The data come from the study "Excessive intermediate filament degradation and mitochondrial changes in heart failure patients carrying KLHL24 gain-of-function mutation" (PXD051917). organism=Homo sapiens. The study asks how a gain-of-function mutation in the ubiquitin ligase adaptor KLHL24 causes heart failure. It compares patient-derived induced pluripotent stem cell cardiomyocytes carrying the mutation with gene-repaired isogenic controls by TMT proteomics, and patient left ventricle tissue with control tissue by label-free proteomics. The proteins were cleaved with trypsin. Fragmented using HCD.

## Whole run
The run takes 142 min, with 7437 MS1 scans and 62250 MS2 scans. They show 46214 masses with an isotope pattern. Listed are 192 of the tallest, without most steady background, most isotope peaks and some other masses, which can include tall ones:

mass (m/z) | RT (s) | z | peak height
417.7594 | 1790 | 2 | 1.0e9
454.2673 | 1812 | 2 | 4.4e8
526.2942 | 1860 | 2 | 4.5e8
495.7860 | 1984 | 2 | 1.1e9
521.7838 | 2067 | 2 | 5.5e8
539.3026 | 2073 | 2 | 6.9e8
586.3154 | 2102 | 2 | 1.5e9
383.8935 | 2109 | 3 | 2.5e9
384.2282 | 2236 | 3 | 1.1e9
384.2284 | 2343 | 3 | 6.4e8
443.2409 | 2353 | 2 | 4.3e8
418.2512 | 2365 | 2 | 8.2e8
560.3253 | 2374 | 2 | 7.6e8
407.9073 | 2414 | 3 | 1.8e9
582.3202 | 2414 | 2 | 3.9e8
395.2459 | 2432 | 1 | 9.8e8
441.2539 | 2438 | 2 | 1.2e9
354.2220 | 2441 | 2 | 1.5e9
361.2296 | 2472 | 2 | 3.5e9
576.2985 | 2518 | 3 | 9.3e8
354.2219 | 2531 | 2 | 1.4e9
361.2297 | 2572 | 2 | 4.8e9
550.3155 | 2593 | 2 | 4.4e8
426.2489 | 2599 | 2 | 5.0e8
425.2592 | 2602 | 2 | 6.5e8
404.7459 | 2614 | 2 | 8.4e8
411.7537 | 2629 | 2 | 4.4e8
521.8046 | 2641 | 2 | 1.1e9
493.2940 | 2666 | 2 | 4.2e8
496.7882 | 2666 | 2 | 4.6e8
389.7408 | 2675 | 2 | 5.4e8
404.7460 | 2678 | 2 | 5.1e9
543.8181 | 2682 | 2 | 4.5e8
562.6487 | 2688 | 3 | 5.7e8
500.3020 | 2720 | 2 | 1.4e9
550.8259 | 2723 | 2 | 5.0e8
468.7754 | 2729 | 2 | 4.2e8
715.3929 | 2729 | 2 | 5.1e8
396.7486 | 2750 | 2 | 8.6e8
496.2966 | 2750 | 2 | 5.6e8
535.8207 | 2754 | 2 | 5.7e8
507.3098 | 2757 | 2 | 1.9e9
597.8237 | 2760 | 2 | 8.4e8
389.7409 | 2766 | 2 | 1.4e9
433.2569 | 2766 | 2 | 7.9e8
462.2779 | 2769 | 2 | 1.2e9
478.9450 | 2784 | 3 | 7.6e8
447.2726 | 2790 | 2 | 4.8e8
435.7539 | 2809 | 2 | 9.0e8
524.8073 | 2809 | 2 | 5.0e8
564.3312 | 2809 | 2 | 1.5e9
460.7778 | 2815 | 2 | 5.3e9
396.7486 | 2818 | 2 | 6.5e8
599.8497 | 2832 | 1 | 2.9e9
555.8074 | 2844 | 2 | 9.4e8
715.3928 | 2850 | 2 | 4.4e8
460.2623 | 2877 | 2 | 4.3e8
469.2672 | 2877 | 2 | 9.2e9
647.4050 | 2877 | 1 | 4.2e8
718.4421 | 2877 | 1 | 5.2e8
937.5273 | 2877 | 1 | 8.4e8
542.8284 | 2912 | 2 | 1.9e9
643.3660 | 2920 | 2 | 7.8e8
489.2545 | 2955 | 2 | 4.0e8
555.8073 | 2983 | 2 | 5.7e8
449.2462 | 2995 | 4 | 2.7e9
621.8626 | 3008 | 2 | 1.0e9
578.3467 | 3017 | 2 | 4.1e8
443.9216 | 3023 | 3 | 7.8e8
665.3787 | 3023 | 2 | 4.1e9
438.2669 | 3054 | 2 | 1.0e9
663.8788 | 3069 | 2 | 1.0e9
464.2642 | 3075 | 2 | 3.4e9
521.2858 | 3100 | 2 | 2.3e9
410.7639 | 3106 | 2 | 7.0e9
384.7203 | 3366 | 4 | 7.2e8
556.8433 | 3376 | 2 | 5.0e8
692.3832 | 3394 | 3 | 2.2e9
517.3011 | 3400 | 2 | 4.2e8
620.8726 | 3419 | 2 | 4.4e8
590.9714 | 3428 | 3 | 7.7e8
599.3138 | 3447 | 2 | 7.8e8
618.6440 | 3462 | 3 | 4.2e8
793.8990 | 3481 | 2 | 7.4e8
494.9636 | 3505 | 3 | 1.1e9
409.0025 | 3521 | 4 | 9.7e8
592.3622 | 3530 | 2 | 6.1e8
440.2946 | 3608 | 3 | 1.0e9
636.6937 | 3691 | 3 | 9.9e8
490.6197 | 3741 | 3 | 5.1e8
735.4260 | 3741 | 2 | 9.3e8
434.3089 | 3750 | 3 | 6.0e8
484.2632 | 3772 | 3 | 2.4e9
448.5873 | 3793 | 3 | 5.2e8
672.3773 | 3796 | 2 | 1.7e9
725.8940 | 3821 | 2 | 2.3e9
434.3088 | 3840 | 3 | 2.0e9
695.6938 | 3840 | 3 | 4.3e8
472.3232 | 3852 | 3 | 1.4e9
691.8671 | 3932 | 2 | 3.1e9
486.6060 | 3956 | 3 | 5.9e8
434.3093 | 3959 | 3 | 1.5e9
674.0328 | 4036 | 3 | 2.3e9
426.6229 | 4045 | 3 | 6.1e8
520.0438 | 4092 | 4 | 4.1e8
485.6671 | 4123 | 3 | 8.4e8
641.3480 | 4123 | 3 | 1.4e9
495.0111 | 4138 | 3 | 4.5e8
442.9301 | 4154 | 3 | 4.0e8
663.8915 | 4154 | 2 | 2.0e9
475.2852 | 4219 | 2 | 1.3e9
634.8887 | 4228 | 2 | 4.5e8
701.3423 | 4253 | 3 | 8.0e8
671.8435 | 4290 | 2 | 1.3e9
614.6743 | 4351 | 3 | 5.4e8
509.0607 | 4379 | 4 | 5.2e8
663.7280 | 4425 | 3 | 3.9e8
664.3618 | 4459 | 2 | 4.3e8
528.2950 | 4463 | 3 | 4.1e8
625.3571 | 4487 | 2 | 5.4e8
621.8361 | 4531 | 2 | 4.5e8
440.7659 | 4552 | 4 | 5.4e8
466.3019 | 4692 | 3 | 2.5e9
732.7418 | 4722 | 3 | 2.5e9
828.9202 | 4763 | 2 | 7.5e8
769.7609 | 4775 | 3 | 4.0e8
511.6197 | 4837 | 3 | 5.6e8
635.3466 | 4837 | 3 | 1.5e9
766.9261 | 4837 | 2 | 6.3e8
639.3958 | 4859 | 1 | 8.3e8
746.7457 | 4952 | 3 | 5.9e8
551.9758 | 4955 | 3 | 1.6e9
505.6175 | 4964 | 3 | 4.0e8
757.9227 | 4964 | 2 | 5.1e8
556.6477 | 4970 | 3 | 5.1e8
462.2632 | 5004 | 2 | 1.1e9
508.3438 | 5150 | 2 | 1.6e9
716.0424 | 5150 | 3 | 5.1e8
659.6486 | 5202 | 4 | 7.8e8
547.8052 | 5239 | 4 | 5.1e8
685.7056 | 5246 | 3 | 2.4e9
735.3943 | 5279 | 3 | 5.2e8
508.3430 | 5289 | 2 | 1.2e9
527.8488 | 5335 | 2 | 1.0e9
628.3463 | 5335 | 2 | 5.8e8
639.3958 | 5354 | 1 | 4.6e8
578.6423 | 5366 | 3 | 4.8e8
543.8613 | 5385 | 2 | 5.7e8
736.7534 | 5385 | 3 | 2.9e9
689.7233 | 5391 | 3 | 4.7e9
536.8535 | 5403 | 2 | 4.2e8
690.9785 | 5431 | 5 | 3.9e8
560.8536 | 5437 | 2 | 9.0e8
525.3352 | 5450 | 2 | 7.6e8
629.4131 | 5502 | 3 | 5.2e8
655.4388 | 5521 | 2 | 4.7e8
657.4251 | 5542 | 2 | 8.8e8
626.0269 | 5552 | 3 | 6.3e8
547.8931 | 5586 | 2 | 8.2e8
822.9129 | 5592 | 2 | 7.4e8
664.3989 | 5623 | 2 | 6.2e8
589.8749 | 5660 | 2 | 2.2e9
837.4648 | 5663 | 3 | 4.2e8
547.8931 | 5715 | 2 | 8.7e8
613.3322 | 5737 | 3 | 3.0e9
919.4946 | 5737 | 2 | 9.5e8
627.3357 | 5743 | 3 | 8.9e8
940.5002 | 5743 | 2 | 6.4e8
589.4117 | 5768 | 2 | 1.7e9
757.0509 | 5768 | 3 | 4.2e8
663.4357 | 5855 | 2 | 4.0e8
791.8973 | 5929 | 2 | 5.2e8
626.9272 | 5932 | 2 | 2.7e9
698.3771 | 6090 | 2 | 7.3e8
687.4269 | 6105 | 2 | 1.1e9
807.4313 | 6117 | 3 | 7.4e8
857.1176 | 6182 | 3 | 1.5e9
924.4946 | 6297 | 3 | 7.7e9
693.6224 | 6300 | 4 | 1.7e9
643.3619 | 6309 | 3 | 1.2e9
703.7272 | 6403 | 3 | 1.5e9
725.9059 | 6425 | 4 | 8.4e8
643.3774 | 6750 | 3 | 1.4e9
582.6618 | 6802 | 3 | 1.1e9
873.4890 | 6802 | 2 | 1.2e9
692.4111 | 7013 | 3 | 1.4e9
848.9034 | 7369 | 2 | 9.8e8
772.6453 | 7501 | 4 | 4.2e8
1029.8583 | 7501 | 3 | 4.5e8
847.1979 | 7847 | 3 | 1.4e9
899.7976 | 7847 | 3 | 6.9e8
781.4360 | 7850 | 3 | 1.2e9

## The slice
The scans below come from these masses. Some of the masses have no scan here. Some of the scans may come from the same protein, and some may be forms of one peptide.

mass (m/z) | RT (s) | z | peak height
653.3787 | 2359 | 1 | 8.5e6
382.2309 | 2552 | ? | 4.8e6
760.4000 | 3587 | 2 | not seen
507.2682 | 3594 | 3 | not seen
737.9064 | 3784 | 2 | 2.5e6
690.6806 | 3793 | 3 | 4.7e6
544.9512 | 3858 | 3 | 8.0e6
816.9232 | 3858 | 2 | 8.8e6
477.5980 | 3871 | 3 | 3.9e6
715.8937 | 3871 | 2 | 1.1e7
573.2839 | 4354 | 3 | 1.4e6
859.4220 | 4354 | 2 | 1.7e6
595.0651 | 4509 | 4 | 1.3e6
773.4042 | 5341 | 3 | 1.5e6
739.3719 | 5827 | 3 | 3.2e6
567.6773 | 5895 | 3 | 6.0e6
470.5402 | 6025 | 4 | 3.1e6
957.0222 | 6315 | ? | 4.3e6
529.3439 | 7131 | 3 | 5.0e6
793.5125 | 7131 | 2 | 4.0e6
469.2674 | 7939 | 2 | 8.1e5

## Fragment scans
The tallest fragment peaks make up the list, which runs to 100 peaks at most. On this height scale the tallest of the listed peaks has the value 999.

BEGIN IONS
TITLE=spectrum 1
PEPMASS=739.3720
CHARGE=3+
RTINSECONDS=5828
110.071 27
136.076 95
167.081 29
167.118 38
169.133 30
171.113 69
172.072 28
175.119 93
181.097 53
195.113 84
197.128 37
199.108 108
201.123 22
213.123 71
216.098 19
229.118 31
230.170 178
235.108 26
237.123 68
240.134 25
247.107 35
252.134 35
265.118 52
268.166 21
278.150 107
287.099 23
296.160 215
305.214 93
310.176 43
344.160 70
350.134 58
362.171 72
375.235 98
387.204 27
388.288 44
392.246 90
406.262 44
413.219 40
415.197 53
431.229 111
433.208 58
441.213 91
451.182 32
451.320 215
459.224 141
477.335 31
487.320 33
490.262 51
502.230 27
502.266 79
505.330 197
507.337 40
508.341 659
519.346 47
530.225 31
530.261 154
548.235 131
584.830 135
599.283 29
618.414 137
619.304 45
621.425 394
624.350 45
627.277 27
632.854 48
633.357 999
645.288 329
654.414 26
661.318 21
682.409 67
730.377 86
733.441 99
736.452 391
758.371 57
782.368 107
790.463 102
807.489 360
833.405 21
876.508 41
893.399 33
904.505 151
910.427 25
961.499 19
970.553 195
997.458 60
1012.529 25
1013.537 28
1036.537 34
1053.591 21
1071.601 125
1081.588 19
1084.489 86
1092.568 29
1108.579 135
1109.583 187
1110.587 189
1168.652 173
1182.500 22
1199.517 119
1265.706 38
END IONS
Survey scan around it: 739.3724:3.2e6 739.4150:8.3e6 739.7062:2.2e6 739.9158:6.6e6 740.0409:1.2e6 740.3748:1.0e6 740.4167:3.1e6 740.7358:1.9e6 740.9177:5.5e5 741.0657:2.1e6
Call: [TMTpro]-SLLDGNIDSSQYEDSLR
Estimated confidence: 99%
From: Paired amphipathic helix protein Sin3a (SIN3A, Q96ST3)
Fragment annotation:
175.119 y1
375.235 y3
490.262 y4
619.304 y5
782.368 y6
910.427 y7
997.458 y8
1084.489 y9
1199.517 y10
392.246 b1
505.330 b2
618.414 b3
733.441 b4
790.463 b5
904.505 b6
237.123 y4-NH3++
893.399 y7-NH3
1182.500 y10-NH3
487.320 b2-H2O
477.335 a2
876.508 a6
136.076 immonium Y
305.214 tag ion

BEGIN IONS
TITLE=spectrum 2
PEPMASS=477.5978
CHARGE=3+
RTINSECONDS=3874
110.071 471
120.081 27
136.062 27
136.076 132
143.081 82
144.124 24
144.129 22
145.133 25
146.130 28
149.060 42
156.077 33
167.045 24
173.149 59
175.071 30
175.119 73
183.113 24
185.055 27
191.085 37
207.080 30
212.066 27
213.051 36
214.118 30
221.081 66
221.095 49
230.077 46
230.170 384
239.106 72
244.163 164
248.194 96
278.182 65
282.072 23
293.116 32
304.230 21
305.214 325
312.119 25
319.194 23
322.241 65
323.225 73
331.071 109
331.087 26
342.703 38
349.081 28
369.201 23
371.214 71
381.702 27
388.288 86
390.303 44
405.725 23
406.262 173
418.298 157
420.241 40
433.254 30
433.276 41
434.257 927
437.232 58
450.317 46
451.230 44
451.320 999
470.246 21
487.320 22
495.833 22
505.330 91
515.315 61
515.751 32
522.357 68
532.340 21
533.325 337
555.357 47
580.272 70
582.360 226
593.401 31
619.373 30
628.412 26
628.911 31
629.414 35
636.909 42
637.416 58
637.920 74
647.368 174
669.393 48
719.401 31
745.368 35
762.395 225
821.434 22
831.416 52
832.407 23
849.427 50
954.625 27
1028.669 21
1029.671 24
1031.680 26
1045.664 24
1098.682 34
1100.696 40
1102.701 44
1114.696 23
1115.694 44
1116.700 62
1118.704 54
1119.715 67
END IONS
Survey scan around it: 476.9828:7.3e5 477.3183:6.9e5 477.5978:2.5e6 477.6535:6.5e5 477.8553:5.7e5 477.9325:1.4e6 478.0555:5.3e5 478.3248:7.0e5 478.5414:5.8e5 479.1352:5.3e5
Call: [TMTpro]-EVNDSMK[TMTpro]
Estimated confidence: 99%
From: Exportin-7 (XPO7, Q9UIA9)
Fragment annotation:
451.320 y1
582.360 y2
669.393 y3
434.257 b1
533.325 b2
647.368 b3
762.395 b4
849.427 b5
515.315 b2-H2O
745.368 b4-NH3
831.416 b5-H2O
832.407 b5-NH3
406.262 a1
505.330 a2
619.373 a3
821.434 a5
214.118 VN internal
230.077 ND internal
305.214 tag ion

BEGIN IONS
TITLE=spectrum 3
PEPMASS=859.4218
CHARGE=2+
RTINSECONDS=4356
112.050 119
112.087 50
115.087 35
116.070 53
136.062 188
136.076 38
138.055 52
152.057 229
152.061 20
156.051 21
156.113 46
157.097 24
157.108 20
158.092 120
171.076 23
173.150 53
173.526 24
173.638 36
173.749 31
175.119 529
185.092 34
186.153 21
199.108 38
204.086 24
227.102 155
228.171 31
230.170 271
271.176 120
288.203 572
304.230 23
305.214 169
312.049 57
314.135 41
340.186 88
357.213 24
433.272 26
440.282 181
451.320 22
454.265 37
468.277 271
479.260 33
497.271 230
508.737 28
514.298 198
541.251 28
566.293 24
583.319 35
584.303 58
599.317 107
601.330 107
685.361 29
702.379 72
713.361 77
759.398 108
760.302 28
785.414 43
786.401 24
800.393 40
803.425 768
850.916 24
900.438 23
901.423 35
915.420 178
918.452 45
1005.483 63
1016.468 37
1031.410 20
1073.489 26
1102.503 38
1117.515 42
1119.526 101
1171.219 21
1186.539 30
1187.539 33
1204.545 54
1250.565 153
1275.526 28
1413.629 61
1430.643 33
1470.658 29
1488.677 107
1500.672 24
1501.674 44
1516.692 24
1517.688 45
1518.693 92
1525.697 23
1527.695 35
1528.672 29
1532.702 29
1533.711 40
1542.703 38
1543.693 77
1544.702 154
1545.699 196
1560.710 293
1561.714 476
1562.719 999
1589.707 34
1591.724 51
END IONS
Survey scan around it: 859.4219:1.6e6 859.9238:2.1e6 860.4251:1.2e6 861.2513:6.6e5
Call: [TMTpro]-YMNSDTTSPELR
Estimated confidence: 99%
From: Paired amphipathic helix protein Sin3a (SIN3A, Q96ST3)
Fragment annotation:
175.119 y1
288.203 y2
514.298 y4
601.330 y5
702.379 y6
803.425 y7
918.452 y8
1005.483 y9
1119.526 y10
1250.565 y11
468.277 b1
599.317 b2
713.361 b3
800.393 b4
915.420 b5
1016.468 b6
1117.515 b7
1204.545 b8
1430.643 b10
157.108 y1-H2O
158.092 y1-NH3
271.176 y2-NH3
497.271 y4-NH3
583.319 y5-H2O
584.303 y5-NH3
785.414 y7-H2O
786.401 y7-NH3
900.438 y8-H2O
901.423 y8-NH3
1102.503 y10-NH3
1186.539 b8-H2O
440.282 a1
685.361 a3
850.916 precursor-NH3++
157.097 SP-CO internal
185.092 SP internal
199.108 PE-CO internal
227.102 PE internal
314.135 SPE internal
340.186 PEL internal
112.087 immonium R-NH3
136.076 immonium Y
305.214 tag ion
1187.539 b8-H2O 13C

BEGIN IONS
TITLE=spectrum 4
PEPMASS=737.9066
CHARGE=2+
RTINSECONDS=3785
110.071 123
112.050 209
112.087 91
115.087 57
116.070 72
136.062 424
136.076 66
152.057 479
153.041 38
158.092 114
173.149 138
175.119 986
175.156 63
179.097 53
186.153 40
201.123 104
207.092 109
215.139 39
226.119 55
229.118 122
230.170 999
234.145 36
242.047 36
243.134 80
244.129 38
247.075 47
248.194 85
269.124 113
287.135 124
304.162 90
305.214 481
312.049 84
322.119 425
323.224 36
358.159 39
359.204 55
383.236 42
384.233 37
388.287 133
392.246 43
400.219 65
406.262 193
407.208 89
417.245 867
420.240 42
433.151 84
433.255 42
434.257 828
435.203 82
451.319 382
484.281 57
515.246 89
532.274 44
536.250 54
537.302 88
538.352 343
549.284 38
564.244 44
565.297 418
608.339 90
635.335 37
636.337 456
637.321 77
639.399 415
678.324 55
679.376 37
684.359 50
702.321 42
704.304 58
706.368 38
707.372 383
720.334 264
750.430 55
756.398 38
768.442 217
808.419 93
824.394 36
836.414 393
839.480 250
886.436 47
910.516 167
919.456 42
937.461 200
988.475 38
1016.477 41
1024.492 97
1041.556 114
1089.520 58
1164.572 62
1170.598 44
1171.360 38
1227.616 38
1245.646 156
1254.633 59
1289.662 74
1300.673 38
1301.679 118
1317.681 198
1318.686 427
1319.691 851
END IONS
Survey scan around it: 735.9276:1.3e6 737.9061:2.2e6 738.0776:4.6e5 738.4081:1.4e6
Call: [TMTpro]-EMAAETSK[TMTpro]
Estimated confidence: 99%
From: Paired amphipathic helix protein Sin3a (SIN3A, Q96ST3)
Fragment annotation:
451.319 y1
538.352 y2
639.399 y3
768.442 y4
839.480 y5
420.240 y5++
910.516 y6
1041.556 y7
434.257 b1
565.297 b2
636.337 b3
707.372 b4
836.414 b5
937.461 b6
1024.492 b7
750.430 y4-H2O
919.456 b6-H2O
406.262 a1
537.302 a2
608.339 a3
679.376 a4
808.419 a5
305.214 tag ion

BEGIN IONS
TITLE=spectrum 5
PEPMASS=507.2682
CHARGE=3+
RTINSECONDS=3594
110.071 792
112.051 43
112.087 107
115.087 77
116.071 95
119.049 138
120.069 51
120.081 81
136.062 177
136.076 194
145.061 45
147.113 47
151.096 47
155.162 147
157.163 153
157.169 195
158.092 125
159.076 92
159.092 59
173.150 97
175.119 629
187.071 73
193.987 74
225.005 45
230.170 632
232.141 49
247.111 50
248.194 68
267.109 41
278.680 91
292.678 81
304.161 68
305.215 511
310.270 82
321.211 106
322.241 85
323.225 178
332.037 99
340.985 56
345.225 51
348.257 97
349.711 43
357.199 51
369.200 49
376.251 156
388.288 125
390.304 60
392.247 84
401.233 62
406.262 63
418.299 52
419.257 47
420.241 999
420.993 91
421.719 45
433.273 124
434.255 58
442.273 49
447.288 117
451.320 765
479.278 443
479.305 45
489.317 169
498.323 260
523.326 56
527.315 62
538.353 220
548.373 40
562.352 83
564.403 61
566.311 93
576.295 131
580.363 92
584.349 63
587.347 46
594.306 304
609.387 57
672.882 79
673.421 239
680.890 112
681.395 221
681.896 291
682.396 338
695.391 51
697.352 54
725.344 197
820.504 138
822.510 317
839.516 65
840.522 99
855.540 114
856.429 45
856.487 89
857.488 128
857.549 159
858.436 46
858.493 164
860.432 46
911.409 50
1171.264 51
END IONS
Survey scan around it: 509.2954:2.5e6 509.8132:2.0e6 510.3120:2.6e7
Call: [TMTpro]-DSSMADASK[TMTpro]
Estimated confidence: 98%
From: Paired amphipathic helix protein Sin3a (SIN3A, Q96ST3)
Fragment annotation:
451.320 y1
538.353 y2
609.387 y3
420.241 b1
594.306 b3
725.344 b4
911.409 b6
576.295 b3-H2O
392.247 a1
479.278 a2
566.311 a3
697.352 a4
305.215 tag ion

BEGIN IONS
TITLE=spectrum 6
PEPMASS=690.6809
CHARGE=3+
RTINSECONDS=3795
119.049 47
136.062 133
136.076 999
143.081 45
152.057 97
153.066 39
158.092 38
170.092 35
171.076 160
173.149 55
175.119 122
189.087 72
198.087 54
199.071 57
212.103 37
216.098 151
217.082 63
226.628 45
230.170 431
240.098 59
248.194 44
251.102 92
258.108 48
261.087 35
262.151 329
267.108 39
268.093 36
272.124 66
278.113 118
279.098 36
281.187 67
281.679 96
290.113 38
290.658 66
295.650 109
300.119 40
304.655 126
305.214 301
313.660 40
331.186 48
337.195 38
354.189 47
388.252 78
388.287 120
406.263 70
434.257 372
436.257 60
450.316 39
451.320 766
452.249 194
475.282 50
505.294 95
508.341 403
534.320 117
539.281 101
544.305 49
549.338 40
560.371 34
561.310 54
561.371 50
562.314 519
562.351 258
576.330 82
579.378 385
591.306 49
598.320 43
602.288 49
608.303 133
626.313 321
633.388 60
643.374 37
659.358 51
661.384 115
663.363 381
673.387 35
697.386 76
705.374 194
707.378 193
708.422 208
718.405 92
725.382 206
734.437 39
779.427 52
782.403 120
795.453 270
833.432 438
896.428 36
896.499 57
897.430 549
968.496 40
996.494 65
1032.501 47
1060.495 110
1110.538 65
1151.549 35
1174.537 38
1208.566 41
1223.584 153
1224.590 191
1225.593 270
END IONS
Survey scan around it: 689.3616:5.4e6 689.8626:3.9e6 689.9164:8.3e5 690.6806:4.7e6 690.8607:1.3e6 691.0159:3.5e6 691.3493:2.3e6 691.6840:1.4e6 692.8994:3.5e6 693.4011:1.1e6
Call: [TMTpro]-M[Oxidation]SSVGDYNTSEQK[TMTpro]
Estimated confidence: 99%
From: Bone morphogenetic protein 5 (BMP5, P22003)
Fragment annotation:
451.320 y1
579.378 y2
708.422 y3
795.453 y4
896.499 y5
452.249 b1
539.281 b2
626.313 b3
725.382 b4
782.403 b5
897.430 b6
1060.495 b7
1174.537 b8
561.371 y2-H2O
562.351 y2-NH3
281.679 y2-NH3++
475.282 b2-CH4SO
562.314 b3-CH4SO
608.303 b3-H2O
661.384 b4-CH4SO
707.378 b4-H2O
718.405 b5-CH4SO
833.432 b6-CH4SO
996.494 b7-CH4SO
1110.538 b8-CH4SO
598.320 a3
697.386 a4
1032.501 a7
272.124 VGD internal
136.076 immonium Y
305.214 tag ion

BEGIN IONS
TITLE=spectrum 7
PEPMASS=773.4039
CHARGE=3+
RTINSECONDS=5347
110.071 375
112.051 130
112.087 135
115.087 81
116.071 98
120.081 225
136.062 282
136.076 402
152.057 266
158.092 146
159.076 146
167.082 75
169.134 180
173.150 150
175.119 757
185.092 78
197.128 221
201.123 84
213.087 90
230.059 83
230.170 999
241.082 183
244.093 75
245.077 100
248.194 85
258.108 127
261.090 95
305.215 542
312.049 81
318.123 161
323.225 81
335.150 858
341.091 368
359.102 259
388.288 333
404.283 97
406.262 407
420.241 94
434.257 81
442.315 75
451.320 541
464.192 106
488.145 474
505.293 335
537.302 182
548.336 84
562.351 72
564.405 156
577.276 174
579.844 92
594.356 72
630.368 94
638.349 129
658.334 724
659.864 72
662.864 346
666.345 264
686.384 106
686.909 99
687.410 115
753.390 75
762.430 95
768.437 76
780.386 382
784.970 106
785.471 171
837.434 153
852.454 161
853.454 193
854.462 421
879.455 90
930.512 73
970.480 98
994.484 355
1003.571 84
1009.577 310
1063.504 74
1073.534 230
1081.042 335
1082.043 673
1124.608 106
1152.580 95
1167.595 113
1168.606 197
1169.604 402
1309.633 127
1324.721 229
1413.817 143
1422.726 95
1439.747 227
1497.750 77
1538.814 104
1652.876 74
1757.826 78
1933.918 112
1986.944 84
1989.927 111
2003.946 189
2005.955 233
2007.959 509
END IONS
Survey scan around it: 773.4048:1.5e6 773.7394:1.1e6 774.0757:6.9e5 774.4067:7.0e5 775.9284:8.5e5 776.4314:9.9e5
Call: [TMTpro]-TMENVDSLDK[TMTpro]LEC[Carbamidomethyl]R
Estimated confidence: 99%
From: Paired amphipathic helix protein Sin3a (SIN3A, Q96ST3)
Fragment annotation:
175.119 y1
335.150 y2
464.192 y3
577.276 y4
1009.577 y5
505.293 y5++
1124.608 y6
1324.721 y8
662.864 y8++
1439.747 y9
1538.814 y10
406.262 b1
537.302 b2
666.345 b3
780.386 b4
879.455 b5
994.484 b6
1309.633 b9
158.092 y1-NH3
318.123 y2-NH3
1422.726 y9-NH3
1063.504 b7-H2O
638.349 a3
112.087 immonium R-NH3
305.215 tag ion

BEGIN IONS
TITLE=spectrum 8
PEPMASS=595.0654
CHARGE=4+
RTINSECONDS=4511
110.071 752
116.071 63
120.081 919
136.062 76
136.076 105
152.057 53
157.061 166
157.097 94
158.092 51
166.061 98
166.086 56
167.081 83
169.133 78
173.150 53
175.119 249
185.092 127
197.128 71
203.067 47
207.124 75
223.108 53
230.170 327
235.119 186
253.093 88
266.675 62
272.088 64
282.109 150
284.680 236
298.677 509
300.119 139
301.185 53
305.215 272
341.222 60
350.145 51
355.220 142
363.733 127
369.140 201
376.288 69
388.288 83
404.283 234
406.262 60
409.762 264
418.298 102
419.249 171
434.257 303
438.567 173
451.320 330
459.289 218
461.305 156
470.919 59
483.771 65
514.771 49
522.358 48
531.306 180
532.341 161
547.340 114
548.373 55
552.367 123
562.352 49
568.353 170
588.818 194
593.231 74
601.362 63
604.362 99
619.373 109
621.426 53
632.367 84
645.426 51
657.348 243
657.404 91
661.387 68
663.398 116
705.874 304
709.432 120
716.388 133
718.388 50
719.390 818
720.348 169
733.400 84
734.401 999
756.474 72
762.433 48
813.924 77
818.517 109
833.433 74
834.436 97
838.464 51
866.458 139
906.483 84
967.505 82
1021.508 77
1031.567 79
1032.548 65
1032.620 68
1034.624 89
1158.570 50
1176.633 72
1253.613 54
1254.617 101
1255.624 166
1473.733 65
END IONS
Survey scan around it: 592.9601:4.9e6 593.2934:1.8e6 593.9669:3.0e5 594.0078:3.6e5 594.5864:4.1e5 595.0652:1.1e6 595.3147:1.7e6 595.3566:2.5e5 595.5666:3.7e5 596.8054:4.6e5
Call: [TMTpro]-ELGDFTPHDNEPGK[TMTpro]GR
Estimated confidence: 99%
From: PAX3- and PAX7-binding protein 1 (PAXBP1, Q9Y5B6)
Fragment annotation:
175.119 y1
818.517 y5
409.762 y5++
531.306 y7++
1176.633 y8
588.818 y8++
657.348 y9++
438.567 y9+++
705.874 y10++
470.919 y10+++
434.257 b1
547.340 b2
604.362 b3
719.390 b4
866.458 b5
967.505 b6
158.092 y1-NH3
406.262 a1
838.464 a5
350.145 PHD internal
593.231 PHDNE internal
110.071 immonium H
120.081 immonium F
305.215 tag ion

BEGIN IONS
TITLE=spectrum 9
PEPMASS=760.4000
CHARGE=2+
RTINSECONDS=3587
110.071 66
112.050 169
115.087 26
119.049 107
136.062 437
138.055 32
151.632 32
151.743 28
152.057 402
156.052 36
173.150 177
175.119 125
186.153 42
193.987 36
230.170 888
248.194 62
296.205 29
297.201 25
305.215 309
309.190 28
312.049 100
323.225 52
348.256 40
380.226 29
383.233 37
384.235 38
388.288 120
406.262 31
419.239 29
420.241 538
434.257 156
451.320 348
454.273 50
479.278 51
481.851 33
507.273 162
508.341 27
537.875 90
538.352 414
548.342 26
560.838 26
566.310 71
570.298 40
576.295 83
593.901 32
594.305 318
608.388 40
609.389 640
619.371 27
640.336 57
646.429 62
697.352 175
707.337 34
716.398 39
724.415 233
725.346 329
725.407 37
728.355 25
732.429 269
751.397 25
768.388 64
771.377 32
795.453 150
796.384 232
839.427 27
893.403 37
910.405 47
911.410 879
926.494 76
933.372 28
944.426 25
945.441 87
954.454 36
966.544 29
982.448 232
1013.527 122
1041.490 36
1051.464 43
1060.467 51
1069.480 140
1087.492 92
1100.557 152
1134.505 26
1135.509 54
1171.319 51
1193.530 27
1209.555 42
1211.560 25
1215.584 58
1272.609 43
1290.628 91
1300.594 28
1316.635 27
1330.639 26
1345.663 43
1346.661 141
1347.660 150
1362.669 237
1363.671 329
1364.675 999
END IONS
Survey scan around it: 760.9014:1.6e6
Same neutral mass as scan 5, in a different charge state and at about the same time. Recurring here: that scan's b1, b3, b4, b6, y1, y2 and y3.
Call: [TMTpro]-DSSMADASK[TMTpro]
Estimated confidence: 99%
From: Paired amphipathic helix protein Sin3a (SIN3A, Q96ST3)
Fragment annotation:
451.320 y1
538.352 y2
609.389 y3
724.415 y4
795.453 y5
926.494 y6
1013.527 y7
1100.557 y8
420.241 b1
507.273 b2
594.305 b3
725.346 b4
796.384 b5
911.410 b6
982.448 b7
1069.480 b8
576.295 b3-H2O
707.337 b4-H2O
893.403 b6-H2O
1051.464 b8-H2O
479.278 a2
566.310 a3
697.352 a4
768.388 a5
954.454 a7
1041.490 a8
751.397 precursor-H2O++
305.215 tag ion

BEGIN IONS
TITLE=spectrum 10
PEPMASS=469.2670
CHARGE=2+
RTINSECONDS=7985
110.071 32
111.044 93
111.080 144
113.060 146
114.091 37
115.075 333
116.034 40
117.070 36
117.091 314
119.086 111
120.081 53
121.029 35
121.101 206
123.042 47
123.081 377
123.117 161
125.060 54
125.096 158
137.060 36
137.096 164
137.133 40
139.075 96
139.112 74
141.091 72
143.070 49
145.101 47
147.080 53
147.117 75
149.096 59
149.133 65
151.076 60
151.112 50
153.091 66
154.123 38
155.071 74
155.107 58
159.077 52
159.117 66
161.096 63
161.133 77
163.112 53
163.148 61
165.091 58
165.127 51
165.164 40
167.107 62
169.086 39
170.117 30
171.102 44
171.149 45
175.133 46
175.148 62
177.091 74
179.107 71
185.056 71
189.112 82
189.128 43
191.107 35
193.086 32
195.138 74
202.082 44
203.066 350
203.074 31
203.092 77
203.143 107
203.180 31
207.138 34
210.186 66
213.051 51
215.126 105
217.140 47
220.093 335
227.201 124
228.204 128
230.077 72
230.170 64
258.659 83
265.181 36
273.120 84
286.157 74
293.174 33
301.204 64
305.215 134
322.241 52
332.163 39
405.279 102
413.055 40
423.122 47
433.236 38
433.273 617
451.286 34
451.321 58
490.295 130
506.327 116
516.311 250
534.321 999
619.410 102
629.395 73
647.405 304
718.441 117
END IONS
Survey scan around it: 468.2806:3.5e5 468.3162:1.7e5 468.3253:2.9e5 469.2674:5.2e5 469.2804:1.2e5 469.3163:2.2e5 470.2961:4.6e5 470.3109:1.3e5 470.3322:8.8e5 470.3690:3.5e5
Call: not identified

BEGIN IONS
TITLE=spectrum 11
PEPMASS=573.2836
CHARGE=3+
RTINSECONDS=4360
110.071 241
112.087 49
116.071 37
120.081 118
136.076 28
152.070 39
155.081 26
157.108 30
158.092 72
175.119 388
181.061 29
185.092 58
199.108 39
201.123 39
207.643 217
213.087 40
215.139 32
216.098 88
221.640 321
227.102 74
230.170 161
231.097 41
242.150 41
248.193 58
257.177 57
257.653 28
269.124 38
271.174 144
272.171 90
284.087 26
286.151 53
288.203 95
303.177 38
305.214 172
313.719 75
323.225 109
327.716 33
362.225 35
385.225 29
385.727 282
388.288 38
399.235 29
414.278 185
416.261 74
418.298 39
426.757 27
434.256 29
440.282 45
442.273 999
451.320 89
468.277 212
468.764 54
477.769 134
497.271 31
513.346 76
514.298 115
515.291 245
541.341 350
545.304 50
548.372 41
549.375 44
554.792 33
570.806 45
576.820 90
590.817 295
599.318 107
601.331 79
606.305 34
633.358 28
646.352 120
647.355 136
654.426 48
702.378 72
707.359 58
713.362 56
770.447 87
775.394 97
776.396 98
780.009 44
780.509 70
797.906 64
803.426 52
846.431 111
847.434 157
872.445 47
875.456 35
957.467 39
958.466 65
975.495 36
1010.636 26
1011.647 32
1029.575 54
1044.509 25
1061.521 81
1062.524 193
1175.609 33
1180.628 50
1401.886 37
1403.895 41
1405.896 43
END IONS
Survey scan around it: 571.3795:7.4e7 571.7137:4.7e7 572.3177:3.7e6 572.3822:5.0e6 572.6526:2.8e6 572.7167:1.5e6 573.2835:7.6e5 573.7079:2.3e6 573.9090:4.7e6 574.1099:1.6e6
Same neutral mass as scan 3, in a different charge state and at about the same time. The peaks in common include that scan's b2, b3, y1, y2, y4, y5, y6 and y7.
Call: [TMTpro]-YMNSDTTSPELR
Estimated confidence: 99%
From: Paired amphipathic helix protein Sin3a (SIN3A, Q96ST3)
Fragment annotation:
175.119 y1
288.203 y2
514.298 y4
257.653 y4++
601.331 y5
702.378 y6
803.426 y7
468.277 b1
599.318 b2
713.362 b3
157.108 y1-H2O
158.092 y1-NH3
271.174 y2-NH3
399.235 y3-H2O
497.271 y4-NH3
440.282 a1
112.087 immonium R-NH3
136.076 immonium Y
305.214 tag ion
Another precursor seems to contribute: [TMTpro]-HVISQAETELQR/3 at m/z 572.32, with y2 303.177, y3 416.261, b2 541.341, y4 545.304, y5 646.352, b3 654.426, y6 775.394, y7 846.431, y9 1061.521

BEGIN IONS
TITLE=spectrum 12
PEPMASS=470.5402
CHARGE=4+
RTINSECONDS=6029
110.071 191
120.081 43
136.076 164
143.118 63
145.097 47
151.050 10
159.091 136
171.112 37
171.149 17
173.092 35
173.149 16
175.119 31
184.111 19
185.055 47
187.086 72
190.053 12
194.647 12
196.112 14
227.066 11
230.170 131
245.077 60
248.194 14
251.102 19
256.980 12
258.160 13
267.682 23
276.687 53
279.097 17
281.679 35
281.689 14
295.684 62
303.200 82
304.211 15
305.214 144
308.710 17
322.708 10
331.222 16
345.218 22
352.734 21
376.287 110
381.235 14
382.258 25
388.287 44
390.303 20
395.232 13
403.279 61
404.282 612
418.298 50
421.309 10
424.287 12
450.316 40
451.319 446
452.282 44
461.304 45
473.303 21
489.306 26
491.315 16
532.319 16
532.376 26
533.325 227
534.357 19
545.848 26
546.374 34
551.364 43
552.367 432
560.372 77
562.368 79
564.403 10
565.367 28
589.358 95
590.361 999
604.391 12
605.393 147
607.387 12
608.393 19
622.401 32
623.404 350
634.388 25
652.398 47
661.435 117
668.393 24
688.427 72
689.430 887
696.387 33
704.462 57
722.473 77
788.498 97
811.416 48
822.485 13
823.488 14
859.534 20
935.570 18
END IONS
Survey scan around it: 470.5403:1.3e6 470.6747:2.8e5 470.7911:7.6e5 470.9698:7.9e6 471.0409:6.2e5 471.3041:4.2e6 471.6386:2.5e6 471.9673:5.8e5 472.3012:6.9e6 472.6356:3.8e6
Call: [TMTpro]-FLSHLVDGVK[TMTpro]R
Estimated confidence: 70%
From: Exportin-7 (XPO7, Q9UIA9), if the peptide is right
Fragment annotation:
175.119 y1
304.211 y2++
382.258 y4++
489.306 y6++
545.848 y7++
452.282 b1
565.367 b2
652.398 b3
395.232 b4++
634.388 b3-H2O
424.287 a1
110.071 immonium H
120.081 immonium F
305.214 tag ion
Another precursor seems to contribute: [TMTpro]-VWVVATK[TMTpro]/3 at m/z 470.97, with y1 451.319, y2 552.367, b2 590.361, y3 623.404, b3 689.430, y4 722.473, b4 788.498, b5 859.534

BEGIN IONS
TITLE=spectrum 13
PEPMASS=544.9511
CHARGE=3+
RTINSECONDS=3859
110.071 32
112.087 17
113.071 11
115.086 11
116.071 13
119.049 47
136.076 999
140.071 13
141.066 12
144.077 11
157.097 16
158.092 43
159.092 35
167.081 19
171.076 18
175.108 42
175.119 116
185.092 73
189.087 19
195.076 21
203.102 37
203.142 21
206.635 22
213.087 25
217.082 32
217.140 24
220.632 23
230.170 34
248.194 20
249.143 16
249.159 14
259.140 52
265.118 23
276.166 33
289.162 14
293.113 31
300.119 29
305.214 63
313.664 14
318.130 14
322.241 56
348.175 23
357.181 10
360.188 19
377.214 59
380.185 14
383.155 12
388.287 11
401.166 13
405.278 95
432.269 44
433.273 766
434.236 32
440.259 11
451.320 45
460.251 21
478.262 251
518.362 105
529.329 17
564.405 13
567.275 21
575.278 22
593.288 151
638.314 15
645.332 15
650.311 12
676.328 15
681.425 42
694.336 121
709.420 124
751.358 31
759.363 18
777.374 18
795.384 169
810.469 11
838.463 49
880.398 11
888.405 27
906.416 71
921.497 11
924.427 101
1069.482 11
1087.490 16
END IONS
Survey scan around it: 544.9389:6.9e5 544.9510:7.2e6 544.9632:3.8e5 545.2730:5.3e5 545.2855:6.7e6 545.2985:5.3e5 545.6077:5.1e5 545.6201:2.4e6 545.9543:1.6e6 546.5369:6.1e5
Call: [TMTpro]-QLYETTDTTTR
Estimated confidence: 99%
From: Exportin-7 (XPO7, Q9UIA9)
Fragment annotation:
175.119 y1
276.166 y2
377.214 y3
478.262 y4
593.288 y5
694.336 y6
795.384 y7
924.427 y8
1087.490 y9
433.273 b1
709.420 b3
838.463 b4
158.092 y1-NH3
259.140 y2-NH3
360.188 y3-NH3
460.251 y4-H2O
575.278 y5-H2O
676.328 y6-H2O
777.374 y7-H2O
906.416 y8-H2O
1069.482 y9-H2O
529.329 b2-NH3
921.497 b5-H2O
405.278 a1
518.362 a2
681.425 a3
810.469 a4
175.108 TT-CO internal
185.092 TT-H2O internal
189.087 TD-CO internal
203.102 TT internal
217.082 TD internal
265.118 YE-CO internal
293.113 YE internal
300.119 TTD-H2O internal
318.130 TTD internal
112.087 immonium R-NH3
136.076 immonium Y
305.214 tag ion

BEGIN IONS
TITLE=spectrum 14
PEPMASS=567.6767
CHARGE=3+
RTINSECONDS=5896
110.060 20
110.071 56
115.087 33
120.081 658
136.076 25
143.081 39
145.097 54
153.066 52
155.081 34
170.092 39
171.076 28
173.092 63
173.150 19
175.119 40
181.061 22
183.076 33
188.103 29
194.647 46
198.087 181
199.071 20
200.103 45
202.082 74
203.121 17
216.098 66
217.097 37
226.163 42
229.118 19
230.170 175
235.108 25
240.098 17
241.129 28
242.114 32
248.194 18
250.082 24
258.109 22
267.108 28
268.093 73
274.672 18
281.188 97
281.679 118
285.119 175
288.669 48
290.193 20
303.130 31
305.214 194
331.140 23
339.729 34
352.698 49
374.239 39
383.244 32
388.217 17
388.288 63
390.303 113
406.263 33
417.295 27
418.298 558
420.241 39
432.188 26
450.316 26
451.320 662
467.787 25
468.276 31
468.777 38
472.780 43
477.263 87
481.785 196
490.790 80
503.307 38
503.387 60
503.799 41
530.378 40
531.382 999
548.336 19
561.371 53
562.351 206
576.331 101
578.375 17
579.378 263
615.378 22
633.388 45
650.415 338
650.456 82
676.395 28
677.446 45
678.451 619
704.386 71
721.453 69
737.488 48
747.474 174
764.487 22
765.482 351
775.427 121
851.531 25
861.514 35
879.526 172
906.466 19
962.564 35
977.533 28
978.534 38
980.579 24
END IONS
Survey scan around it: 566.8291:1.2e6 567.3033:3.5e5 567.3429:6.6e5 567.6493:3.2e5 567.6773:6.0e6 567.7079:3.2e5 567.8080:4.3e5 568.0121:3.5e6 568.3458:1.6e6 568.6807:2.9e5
Call: [TMTpro]-LLFSNTAAQK[TMTpro]
Estimated confidence: 99%
From: Paired amphipathic helix protein Sin3a (SIN3A, Q96ST3)
Fragment annotation:
451.320 y1
226.163 y1++
579.378 y2
290.193 y2++
650.415 y3
721.453 y4
468.777 y6++
418.298 b1
531.382 b2
678.451 b3
765.482 b4
879.526 b5
980.579 b6
561.371 y2-H2O
562.351 y2-NH3
281.679 y2-NH3++
633.388 y3-NH3
747.474 b4-H2O
861.514 b5-H2O
962.564 b6-H2O
390.303 a1
503.387 a2
650.456 a3
737.488 a4
851.531 a5
115.087 AA-CO internal
143.081 AA internal
145.097 TA-CO internal
155.081 TA-H2O internal
173.092 TA internal
188.103 NT-CO internal
198.087 NT-H2O internal
200.103 AQ internal
202.082 SN internal
216.098 NT internal
217.097 FS-H2O internal
235.108 FS internal
285.119 SNT-H2O internal
303.130 SNT internal
120.081 immonium F
305.214 tag ion

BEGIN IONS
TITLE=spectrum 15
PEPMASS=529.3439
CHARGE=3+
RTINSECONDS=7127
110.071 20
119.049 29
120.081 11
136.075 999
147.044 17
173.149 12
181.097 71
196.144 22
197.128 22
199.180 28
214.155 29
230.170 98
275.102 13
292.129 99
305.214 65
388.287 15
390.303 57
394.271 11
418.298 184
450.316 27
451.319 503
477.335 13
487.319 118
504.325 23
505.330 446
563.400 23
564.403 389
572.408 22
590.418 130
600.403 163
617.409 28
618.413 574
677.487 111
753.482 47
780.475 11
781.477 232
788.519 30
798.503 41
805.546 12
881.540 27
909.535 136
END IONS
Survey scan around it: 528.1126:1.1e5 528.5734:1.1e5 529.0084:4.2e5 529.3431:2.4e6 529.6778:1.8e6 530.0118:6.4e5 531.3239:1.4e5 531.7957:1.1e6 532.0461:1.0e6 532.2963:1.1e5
Call: [TMTpro]-ISIYQIIK[TMTpro]
Estimated confidence: 99%
From: Bone morphogenetic protein 5 (BMP5, P22003)
Fragment annotation:
451.319 y1
564.403 y2
677.487 y3
805.546 y4
418.298 b1
505.330 b2
618.413 b3
781.477 b4
909.535 b5
788.519 y4-NH3
487.319 b2-H2O
600.403 b3-H2O
390.303 a1
477.335 a2
590.418 a3
753.482 a4
881.540 a5
292.129 YQ internal
136.075 immonium Y
305.214 tag ion

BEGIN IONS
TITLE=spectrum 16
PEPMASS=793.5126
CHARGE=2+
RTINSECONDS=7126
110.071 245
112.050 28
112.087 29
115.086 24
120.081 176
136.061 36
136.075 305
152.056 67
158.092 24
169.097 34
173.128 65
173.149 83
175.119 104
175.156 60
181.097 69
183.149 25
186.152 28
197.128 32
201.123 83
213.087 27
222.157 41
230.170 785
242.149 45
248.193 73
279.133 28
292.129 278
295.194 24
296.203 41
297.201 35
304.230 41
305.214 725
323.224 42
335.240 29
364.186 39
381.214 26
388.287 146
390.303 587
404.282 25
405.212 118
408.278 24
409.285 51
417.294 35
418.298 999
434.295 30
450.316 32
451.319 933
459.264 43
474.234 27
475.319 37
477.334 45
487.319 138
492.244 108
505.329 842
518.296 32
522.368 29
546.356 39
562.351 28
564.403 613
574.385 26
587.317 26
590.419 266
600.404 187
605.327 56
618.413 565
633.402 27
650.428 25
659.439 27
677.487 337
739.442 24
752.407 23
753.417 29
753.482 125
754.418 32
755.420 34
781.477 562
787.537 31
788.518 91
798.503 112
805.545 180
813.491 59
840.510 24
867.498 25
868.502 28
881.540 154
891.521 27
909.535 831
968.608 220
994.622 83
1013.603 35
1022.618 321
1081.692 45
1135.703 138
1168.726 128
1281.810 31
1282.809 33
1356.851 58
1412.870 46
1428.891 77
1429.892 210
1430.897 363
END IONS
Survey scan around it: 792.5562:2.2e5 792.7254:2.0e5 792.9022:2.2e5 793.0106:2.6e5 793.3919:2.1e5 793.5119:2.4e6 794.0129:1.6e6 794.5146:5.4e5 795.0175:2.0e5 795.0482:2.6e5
The same neutral mass as scan 15, in a different charge state and at about the same time. The peaks in common include that scan's b2, b3, b4, b5, y1, y2, y3 and y4.
Call: [TMTpro]-ISIYQIIK[TMTpro]
Estimated confidence: 99%
From: Bone morphogenetic protein 5 (BMP5, P22003)
Fragment annotation:
451.319 y1
564.403 y2
677.487 y3
805.545 y4
968.608 y5
1081.692 y6
1168.726 y7
418.298 b1
505.329 b2
618.413 b3
781.477 b4
909.535 b5
1022.618 b6
1135.703 b7
434.295 y1-NH3
787.537 y4-H2O
788.518 y4-NH3
487.319 b2-H2O
600.404 b3-H2O
891.521 b5-H2O
390.303 a1
477.334 a2
590.419 a3
753.482 a4
881.540 a5
994.622 a6
173.128 SI-CO internal
201.123 SI internal
242.149 QI internal
292.129 YQ internal
364.186 SIY internal
405.212 IYQ internal
492.244 SIYQ internal
518.296 IYQI internal
136.075 immonium Y
305.214 tag ion

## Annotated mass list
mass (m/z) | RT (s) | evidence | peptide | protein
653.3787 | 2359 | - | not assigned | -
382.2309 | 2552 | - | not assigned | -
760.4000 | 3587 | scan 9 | [TMTpro]-DSSMADASK[TMTpro] | SIN3A
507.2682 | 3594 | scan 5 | [TMTpro]-DSSMADASK[TMTpro] | SIN3A
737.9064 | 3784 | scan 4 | [TMTpro]-EMAAETSK[TMTpro] | SIN3A
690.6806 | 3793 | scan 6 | [TMTpro]-M[Oxidation]SSVGDYNTSEQK[TMTpro] | BMP5
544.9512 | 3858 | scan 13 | [TMTpro]-QLYETTDTTTR | XPO7
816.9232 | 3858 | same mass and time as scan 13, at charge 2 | [TMTpro]-QLYETTDTTTR | XPO7
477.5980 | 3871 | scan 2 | [TMTpro]-EVNDSMK[TMTpro] | XPO7
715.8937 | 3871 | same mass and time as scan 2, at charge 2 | [TMTpro]-EVNDSMK[TMTpro] | XPO7
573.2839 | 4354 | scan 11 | [TMTpro]-YMNSDTTSPELR | SIN3A
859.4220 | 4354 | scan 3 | [TMTpro]-YMNSDTTSPELR | SIN3A
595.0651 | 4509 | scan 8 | [TMTpro]-ELGDFTPHDNEPGK[TMTpro]GR | PAXBP1
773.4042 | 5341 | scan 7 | [TMTpro]-TMENVDSLDK[TMTpro]LEC[Carbamidomethyl]R | SIN3A
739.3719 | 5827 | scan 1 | [TMTpro]-SLLDGNIDSSQYEDSLR | SIN3A
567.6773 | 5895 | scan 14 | [TMTpro]-LLFSNTAAQK[TMTpro] | SIN3A
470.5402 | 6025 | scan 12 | [TMTpro]-FLSHLVDGVK[TMTpro]R (uncertain) | XPO7, if the peptide is right
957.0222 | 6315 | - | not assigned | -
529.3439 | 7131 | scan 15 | [TMTpro]-ISIYQIIK[TMTpro] | BMP5
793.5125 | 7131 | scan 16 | [TMTpro]-ISIYQIIK[TMTpro] | BMP5
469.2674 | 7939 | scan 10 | not assigned | -

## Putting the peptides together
- Scans 1, 3, 4, 5, 7, 9, 11 and 14: 6 peptides of Paired amphipathic helix protein Sin3a (SIN3A, Q96ST3). These scans cover residues 449-457, 866-875, 968-984, 1105-1116, 1155-1168 and 1225-1232 of its 1273 residues.
- Scans 2 and 13: 2 peptides of Exportin-7 (XPO7, Q9UIA9). These scans cover residues 17-27 and 1068-1074 of its 1087 residues. Scan 12 may belong here too.
- Scans 6, 15 and 16: 2 peptides of Bone morphogenetic protein 5 (BMP5, P22003). These scans cover residues 216-223 and 338-350 of its 454 residues.